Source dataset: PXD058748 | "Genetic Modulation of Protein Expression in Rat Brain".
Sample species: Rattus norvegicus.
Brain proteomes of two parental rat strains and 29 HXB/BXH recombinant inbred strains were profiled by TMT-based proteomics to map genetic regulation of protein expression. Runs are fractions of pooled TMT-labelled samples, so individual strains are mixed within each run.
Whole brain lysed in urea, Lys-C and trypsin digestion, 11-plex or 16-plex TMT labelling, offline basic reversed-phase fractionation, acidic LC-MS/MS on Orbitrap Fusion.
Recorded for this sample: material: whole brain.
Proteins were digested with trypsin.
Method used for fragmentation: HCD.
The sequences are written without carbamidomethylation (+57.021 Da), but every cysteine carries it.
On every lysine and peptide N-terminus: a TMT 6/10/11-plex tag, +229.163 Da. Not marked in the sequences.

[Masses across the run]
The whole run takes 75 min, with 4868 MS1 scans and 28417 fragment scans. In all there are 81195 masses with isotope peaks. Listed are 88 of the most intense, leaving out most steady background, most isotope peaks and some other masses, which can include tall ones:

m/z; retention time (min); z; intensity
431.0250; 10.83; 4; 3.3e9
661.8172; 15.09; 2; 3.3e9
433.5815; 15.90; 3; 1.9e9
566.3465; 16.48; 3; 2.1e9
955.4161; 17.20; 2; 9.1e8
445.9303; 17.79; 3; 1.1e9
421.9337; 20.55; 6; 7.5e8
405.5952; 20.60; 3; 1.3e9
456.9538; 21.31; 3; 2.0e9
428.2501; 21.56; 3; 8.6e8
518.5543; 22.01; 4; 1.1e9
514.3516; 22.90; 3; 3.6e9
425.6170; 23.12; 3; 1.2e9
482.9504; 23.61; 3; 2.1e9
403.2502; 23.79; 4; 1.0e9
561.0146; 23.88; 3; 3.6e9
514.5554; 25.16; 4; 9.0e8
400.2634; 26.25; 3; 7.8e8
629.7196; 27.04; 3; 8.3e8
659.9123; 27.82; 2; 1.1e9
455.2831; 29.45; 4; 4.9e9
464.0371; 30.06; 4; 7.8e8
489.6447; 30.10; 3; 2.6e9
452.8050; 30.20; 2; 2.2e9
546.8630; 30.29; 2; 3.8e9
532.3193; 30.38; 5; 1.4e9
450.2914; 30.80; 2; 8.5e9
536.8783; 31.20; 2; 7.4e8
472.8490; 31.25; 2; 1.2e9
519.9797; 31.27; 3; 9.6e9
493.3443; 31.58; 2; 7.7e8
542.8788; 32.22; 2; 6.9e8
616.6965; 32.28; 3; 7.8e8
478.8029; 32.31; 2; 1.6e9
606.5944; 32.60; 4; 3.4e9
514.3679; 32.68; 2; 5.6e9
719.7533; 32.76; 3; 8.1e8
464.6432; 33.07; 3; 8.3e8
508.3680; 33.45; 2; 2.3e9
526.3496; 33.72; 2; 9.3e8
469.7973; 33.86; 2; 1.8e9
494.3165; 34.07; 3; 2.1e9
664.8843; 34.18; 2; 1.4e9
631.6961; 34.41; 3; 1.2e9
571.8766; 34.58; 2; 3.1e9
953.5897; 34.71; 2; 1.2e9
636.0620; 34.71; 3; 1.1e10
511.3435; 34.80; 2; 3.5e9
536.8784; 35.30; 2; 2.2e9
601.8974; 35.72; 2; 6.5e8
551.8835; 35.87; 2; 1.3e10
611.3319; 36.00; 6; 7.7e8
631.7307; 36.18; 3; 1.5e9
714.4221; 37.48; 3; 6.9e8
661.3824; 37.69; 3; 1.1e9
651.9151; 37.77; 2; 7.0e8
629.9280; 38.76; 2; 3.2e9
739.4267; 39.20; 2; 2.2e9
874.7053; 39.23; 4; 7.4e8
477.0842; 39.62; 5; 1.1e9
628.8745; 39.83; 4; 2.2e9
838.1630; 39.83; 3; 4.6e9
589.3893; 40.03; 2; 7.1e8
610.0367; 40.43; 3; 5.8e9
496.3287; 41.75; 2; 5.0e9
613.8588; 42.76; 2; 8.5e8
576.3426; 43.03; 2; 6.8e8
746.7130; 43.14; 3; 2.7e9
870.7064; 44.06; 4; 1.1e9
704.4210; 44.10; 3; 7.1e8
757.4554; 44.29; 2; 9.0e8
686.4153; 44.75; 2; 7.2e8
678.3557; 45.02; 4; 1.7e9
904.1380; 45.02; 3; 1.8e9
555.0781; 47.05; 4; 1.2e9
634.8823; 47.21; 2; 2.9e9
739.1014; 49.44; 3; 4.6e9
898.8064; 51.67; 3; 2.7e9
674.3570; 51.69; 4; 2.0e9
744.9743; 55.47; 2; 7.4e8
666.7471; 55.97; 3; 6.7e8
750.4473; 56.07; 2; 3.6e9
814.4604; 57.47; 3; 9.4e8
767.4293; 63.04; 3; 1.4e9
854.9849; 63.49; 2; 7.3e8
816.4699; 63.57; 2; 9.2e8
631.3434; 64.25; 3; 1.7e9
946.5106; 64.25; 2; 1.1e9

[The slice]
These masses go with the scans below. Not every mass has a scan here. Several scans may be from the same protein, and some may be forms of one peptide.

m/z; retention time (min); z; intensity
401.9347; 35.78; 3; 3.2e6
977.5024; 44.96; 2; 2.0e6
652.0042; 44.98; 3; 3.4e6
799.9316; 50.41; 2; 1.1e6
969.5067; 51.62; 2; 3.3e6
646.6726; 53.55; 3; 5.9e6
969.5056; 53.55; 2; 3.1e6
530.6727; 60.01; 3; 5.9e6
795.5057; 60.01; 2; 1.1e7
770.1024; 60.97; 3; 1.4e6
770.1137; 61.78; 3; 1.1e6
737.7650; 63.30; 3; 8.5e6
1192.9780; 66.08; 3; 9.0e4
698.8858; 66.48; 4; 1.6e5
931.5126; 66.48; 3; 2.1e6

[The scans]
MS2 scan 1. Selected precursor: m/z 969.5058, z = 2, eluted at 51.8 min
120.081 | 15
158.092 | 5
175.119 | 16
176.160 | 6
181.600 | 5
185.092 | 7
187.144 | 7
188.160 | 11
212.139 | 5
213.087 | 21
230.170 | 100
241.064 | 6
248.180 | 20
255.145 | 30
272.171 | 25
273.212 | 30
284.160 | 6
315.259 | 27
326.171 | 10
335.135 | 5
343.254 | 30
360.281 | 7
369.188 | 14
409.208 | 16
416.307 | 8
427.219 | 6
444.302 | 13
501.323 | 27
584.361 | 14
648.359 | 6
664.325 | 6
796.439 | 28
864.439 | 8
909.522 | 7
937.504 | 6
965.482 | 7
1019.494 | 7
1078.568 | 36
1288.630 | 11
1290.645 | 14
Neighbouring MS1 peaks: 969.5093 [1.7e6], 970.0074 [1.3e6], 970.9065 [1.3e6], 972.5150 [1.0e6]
Sequence: LTGM[Oxidation]PDLTLSFMNPR (very strong, 99%)
Peak labels:
- 120.081: imm F
- 158.092: y_1-NH3
- 175.119: y_1
- 185.092: internal PD-CO
- 213.087: internal PD
- 230.170: cleaved tag
- 255.145: y_2-NH3
- 272.171: y_2
- 315.259: a_1
- 326.171: internal PDL
- 343.254: b_1
- 369.188: y_3-NH3
- 416.307: a_2
- 427.219: internal PDLT
- 444.302: b_2
- 501.323: b_3
- 584.361: b_4-CH4SO
- 648.359: b_4
- 664.325: y_5
- 796.439: b_6-CH4SO
- 864.439: y_7
- 909.522: b_7-CH4SO
- 937.504: parent-CH4SO++
- 965.482: y_8
- 1078.568: y_9
- 1290.645: y_11

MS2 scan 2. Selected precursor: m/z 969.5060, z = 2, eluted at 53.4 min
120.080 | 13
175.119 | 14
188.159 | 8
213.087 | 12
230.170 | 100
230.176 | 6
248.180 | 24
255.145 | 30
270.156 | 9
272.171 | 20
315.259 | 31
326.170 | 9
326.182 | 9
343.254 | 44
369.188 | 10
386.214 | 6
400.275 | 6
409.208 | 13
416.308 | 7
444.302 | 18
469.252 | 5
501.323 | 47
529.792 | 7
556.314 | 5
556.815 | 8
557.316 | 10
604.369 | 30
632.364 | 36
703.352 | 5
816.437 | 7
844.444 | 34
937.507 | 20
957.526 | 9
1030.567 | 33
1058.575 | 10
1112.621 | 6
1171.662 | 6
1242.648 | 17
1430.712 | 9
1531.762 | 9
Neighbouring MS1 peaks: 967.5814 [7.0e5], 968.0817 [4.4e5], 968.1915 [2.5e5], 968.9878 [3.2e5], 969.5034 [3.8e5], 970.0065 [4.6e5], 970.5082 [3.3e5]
The same precursor as scan 1, but 2 min later. A modification may sit on another residue here, which would move the fragments between the two sites. Recurring here: scan 1's b_1, b_2, b_3, y_1 and y_2.
Sequence: LTGMPDLTLSFM[Oxidation]NPR (very strong, 99%)
Peak labels:
- 120.080: imm F
- 175.119: y_1
- 213.087: internal PD
- 230.170: cleaved tag
- 255.145: y_2-NH3
- 272.171: y_2
- 315.259: a_1
- 326.170: internal PDL
- 343.254: b_1
- 369.188: y_3-NH3
- 386.214: y_3
- 416.308: a_2
- 444.302: b_2
- 469.252: y_4-CH4SO
- 501.323: b_3
- 604.369: a_4
- 632.364: b_4
- 703.352: y_6-CH4SO
- 816.437: y_7-CH4SO
- 844.444: b_6
- 937.507: parent-CH4SO++
- 957.526: b_7
- 1030.567: y_9-CH4SO
- 1058.575: b_8
- 1171.662: b_9
- 1242.648: y_11-CH4SO
- 1430.712: y_13-CH4SO
- 1531.762: y_14-CH4SO

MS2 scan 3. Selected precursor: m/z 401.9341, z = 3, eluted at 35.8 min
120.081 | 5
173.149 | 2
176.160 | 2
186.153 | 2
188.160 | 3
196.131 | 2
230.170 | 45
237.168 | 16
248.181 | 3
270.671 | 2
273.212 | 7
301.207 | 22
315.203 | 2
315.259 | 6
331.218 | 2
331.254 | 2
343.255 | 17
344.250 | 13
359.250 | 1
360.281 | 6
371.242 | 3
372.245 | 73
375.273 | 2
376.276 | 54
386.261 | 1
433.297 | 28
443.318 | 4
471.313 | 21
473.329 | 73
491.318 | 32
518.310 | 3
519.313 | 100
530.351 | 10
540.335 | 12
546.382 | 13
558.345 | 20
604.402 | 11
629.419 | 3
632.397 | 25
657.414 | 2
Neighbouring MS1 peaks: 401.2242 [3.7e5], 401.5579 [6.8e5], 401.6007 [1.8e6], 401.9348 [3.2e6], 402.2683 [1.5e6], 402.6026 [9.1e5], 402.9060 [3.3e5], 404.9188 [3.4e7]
Sequence: AAFLVPK (strong, 95%)
Peak labels:
- 120.081: imm F
- 230.170: cleaved tag
- 237.168: y_2++
- 273.212: a_1
- 301.207: b_1
- 344.250: a_2
- 359.250: y_1-NH3
- 372.245: b_2
- 376.276: y_1
- 473.329: y_2
- 491.318: a_3
- 519.313: b_3
- 604.402: a_4
- 632.397: b_4

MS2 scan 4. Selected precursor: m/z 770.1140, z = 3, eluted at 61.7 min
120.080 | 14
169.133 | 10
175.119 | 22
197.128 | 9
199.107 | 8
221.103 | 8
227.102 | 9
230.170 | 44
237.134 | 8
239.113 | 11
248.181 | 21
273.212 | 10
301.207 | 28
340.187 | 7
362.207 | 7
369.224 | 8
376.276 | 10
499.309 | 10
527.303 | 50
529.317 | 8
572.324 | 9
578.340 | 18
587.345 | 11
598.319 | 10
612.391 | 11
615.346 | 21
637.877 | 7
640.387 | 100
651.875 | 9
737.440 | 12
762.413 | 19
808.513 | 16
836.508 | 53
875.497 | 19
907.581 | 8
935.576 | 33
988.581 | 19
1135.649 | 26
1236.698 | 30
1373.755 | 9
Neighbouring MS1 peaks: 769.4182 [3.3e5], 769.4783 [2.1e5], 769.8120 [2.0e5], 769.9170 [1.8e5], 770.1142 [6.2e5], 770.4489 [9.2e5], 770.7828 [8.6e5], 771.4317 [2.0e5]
Sequence: APELPVVHTFLLFPTIER (very strong, 99%)
Peak labels:
- 120.080: imm F
- 169.133: internal PV-CO
- 175.119: y_1
- 197.128: internal PV
- 199.107: internal PT
- 221.103: internal HT-H2O
- 227.102: internal PE
- 230.170: cleaved tag
- 237.134: internal VH
- 239.113: internal HT
- 273.212: a_1
- 301.207: b_1
- 340.187: internal PEL
- 362.207: internal TFL
- 499.309: a_3
- 527.303: b_3
- 578.340: b_9-H2O++
- 587.345: b_9++
- 598.319: y_5-NH3
- 612.391: a_4
- 615.346: y_5
- 640.387: b_4
- 651.875: b_10-H2O++
- 737.440: b_5
- 762.413: y_6
- 808.513: a_6
- 836.508: b_6
- 875.497: y_7
- 907.581: a_7
- 935.576: b_7
- 988.581: y_8
- 1135.649: y_9
- 1236.698: y_10
- 1373.755: y_11

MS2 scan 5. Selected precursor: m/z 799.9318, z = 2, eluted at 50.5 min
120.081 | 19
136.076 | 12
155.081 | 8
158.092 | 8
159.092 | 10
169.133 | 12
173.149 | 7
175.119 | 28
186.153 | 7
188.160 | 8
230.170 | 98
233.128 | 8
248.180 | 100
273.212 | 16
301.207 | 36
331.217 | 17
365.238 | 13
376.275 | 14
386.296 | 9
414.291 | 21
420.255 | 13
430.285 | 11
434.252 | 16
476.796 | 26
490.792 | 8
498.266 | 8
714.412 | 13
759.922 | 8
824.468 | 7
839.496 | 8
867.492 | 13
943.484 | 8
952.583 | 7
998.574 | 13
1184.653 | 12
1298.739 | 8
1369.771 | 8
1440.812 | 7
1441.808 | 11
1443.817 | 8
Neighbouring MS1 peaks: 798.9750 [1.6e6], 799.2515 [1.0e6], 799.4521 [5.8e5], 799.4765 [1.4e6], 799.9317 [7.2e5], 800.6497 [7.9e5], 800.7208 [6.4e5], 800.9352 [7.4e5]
Sequence: TVFSFCLPGSVR (strong, 90%)
Peak labels:
- 120.081: imm F
- 158.092: y_1-NH3
- 175.119: y_1
- 230.170: cleaved tag
- 331.217: b_1
- 430.285: b_2
- 498.266: y_5-NH3

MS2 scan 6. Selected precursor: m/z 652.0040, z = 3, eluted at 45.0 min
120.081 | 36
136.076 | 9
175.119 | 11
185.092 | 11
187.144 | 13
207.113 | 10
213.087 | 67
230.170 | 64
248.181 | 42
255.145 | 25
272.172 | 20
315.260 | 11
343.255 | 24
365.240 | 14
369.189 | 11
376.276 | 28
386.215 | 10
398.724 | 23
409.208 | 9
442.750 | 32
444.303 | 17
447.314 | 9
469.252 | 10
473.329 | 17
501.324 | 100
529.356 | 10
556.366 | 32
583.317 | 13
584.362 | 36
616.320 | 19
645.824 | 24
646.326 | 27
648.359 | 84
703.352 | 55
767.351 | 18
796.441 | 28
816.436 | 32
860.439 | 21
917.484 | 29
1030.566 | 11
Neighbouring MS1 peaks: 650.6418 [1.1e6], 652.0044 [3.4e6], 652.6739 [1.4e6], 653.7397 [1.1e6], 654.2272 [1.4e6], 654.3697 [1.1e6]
Compared with scan 2, this peptide measures about 15.99 Da heavier. Recurring here: scan 2's b_1, b_2, b_3, y_1, y_2 and y_3. Moved by the same mass: that scan's b_4 to 648.359, b_6 to 860.439.
Sequence: LTGM[Oxidation]PDLTLSFM[Oxidation]NPR (very strong, 99%)
Peak labels:
- 120.081: imm F
- 175.119: y_1
- 185.092: internal PD-CO
- 213.087: internal PD
- 230.170: cleaved tag
- 255.145: y_2-NH3
- 272.172: y_2
- 315.260: a_1
- 343.255: b_1
- 369.189: y_3-NH3
- 386.215: y_3
- 444.303: b_2
- 469.252: y_4-CH4SO
- 473.329: a_3
- 501.324: b_3
- 584.362: b_4-CH4SO
- 616.320: y_5-CH4SO
- 646.326: parent-NH3+++
- 648.359: b_4
- 703.352: y_6-CH4SO
- 767.351: y_6
- 796.441: b_6-CH4SO
- 816.436: y_7-CH4SO
- 860.439: b_6
- 917.484: y_8-CH4SO
- 1030.566: y_9-CH4SO

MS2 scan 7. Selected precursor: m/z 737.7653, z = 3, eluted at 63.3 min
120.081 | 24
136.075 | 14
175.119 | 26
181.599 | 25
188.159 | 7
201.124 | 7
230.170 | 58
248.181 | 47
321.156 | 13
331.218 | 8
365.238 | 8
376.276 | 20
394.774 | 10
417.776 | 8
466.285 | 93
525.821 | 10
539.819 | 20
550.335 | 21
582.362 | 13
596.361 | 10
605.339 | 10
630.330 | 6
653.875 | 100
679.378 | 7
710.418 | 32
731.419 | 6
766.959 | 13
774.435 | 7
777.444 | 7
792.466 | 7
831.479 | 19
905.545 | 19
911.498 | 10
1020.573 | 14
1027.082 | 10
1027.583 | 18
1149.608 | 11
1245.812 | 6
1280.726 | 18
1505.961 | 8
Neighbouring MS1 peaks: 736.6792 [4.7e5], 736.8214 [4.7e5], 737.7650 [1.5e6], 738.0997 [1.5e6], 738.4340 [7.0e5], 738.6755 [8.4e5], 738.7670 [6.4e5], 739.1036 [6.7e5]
Sequence: TKQDFIDLIEVIYR (very strong, 99%)
Peak labels:
- 120.081: imm F
- 136.075: imm Y
- 175.119: y_1
- 230.170: cleaved tag
- 321.156: y_2-NH3
- 331.218: b_1
- 466.285: b_4++
- 539.819: b_5++
- 550.335: y_4
- 596.361: b_6++
- 653.875: b_7++
- 679.378: y_5
- 710.418: b_8++
- 766.959: b_9++
- 792.466: y_6
- 831.479: b_10++
- 905.545: y_7
- 1020.573: y_8
- 1280.726: y_10

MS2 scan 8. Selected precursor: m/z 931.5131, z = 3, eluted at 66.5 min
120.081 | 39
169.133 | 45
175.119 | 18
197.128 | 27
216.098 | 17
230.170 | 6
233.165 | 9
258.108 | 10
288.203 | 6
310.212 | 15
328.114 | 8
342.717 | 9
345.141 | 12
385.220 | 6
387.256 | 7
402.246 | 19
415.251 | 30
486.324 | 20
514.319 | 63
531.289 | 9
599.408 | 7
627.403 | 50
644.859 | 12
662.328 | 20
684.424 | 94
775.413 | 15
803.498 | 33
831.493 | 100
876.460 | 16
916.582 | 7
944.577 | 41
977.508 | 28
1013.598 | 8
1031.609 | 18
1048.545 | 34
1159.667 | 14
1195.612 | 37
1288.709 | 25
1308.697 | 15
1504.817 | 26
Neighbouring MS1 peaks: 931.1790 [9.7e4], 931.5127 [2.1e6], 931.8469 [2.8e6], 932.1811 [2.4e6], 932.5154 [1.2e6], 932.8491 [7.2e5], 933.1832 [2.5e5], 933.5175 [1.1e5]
Sequence: GQVIGFISQEPVLFATTIMENIR (very strong, 99%)
Peak labels:
- 120.081: imm F
- 169.133: internal PV-CO
- 175.119: y_1
- 197.128: internal PV
- 216.098: internal SQ
- 230.170: cleaved tag
- 258.108: internal QE
- 288.203: y_2
- 310.212: internal PVL
- 345.141: internal SQE
- 385.220: y_3-NH3
- 387.256: a_2
- 402.246: y_3
- 415.251: b_2
- 486.324: a_3
- 514.319: b_3
- 531.289: y_4
- 599.408: a_4
- 627.403: b_4
- 662.328: y_5
- 684.424: b_5
- 775.413: y_6
- 803.498: a_6
- 831.493: b_6
- 876.460: y_7
- 916.582: a_7
- 944.577: b_7
- 977.508: y_8
- 1013.598: b_8-H2O
- 1031.609: b_8
- 1048.545: y_9
- 1159.667: b_9
- 1195.612: y_10
- 1288.709: b_10
- 1308.697: y_11
- 1504.817: y_13

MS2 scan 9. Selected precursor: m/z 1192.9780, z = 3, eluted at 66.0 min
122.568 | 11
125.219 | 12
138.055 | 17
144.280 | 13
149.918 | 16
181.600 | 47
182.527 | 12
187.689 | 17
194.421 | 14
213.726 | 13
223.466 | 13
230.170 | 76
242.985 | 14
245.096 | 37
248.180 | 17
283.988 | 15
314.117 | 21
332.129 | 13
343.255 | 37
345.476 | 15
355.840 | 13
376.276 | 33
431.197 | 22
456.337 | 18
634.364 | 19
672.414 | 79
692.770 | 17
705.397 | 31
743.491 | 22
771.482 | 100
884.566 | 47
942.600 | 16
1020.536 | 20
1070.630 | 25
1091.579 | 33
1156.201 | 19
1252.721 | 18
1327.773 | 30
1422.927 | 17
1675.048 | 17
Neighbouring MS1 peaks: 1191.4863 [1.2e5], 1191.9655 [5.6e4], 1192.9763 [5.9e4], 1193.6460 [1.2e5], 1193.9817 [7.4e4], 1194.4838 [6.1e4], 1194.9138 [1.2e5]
Sequence: LISEVIGESLGIPM[Oxidation]SVLM[Oxidation]GANIASEVAEEK (strong, 90%)
Peak labels:
- 230.170: cleaved tag
- 245.096: internal PM[Oxidation]
- 314.117: internal PM[Oxidation]S-H2O
- 332.129: internal PM[Oxidation]S
- 343.255: b_1
- 376.276: y_1
- 431.197: internal PM[Oxidation]SV
- 456.337: b_2
- 634.364: y_3
- 672.414: b_4
- 705.397: y_4
- 743.491: a_5
- 771.482: b_5
- 884.566: b_6
- 1020.536: y_7
- 1070.630: b_8
- 1091.579: y_8
- 1327.773: b_11

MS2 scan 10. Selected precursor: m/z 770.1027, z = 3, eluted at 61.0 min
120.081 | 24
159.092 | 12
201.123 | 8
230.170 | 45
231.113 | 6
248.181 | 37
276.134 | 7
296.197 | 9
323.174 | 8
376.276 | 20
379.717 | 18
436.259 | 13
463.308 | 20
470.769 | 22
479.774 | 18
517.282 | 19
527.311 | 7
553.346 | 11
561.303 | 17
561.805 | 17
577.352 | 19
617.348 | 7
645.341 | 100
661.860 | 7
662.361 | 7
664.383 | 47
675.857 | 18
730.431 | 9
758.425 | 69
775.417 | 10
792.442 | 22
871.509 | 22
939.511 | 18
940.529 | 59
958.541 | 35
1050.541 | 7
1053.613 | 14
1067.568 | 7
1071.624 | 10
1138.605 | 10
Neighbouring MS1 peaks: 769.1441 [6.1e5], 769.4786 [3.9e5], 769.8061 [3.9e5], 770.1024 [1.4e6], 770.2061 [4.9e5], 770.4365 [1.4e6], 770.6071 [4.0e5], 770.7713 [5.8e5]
Sequence: ASEQILSLVAQFQSNSK (very strong, 99%)
Peak labels:
- 120.081: imm F
- 201.123: internal LS
- 230.170: cleaved tag
- 276.134: internal QF
- 376.276: y_1
- 463.308: y_2
- 517.282: b_3
- 577.352: y_3
- 617.348: a_4
- 645.341: b_4
- 664.383: y_4
- 730.431: a_5
- 758.425: b_5
- 775.417: y_5-NH3
- 792.442: y_5
- 871.509: b_6
- 939.511: y_6
- 940.529: b_7-H2O
- 958.541: b_7
- 1050.541: y_7-NH3
- 1053.613: b_8-H2O
- 1067.568: y_7
- 1071.624: b_8
- 1138.605: y_8

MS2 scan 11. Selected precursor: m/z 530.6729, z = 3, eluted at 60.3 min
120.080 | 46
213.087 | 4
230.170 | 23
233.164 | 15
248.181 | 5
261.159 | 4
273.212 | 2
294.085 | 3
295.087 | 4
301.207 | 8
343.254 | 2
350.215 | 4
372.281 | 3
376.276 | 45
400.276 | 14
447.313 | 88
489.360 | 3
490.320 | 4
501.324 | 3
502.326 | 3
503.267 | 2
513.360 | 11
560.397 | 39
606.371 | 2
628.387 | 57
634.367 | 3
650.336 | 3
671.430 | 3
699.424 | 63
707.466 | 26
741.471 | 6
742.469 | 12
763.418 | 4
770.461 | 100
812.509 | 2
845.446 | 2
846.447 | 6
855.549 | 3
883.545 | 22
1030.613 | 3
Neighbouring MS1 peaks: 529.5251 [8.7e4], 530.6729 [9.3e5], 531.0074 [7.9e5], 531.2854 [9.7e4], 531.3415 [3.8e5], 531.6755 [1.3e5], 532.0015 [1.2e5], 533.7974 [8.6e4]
Sequence: AVLDAAIFLAK (very strong, 99%)
Peak labels:
- 120.080: imm F
- 230.170: cleaved tag
- 233.164: internal IF-CO
- 261.159: internal IF
- 273.212: a_1
- 301.207: b_1
- 372.281: a_2
- 376.276: y_1
- 400.276: b_2
- 447.313: y_2
- 513.360: b_3
- 560.397: y_3
- 628.387: b_4
- 671.430: a_5
- 699.424: b_5
- 707.466: y_4
- 742.469: a_6
- 770.461: b_6
- 855.549: a_7
- 883.545: b_7
- 1030.613: b_8

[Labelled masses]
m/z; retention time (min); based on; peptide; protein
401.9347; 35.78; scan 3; AAFLVPK; a variant or close relative of Rab3gap2
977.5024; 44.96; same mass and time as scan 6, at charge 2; LTGM[Oxidation]PDLTLSFM[Oxidation]NPR; Ap3m2
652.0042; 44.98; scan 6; LTGM[Oxidation]PDLTLSFM[Oxidation]NPR; Ap3m2
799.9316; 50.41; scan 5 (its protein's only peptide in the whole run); TVFSFCLPGSVR; Tctn3 (rests on one peptide)
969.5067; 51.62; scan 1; LTGM[Oxidation]PDLTLSFMNPR; Ap3m2
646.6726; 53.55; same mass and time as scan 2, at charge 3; LTGMPDLTLSFM[Oxidation]NPR; Ap3m2
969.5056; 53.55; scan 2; LTGMPDLTLSFM[Oxidation]NPR; Ap3m2
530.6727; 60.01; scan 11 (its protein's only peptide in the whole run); AVLDAAIFLAK; Mtmr6 (rests on one peptide)
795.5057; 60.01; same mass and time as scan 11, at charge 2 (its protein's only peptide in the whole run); AVLDAAIFLAK; Mtmr6 (rests on one peptide)
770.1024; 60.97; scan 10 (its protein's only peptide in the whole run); ASEQILSLVAQFQSNSK; Mlycd (rests on one peptide)
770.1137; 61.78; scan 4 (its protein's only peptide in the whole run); APELPVVHTFLLFPTIER; Ldah (rests on one peptide)
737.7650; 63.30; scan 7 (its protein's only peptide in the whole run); TKQDFIDLIEVIYR; Txnl4b (rests on one peptide)
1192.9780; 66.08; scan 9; LISEVIGESLGIPM[Oxidation]SVLM[Oxidation]GANIASEVAEEK; Gpd1
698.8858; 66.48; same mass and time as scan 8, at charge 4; GQVIGFISQEPVLFATTIMENIR; Abcb8
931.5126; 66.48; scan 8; GQVIGFISQEPVLFATTIMENIR; Abcb8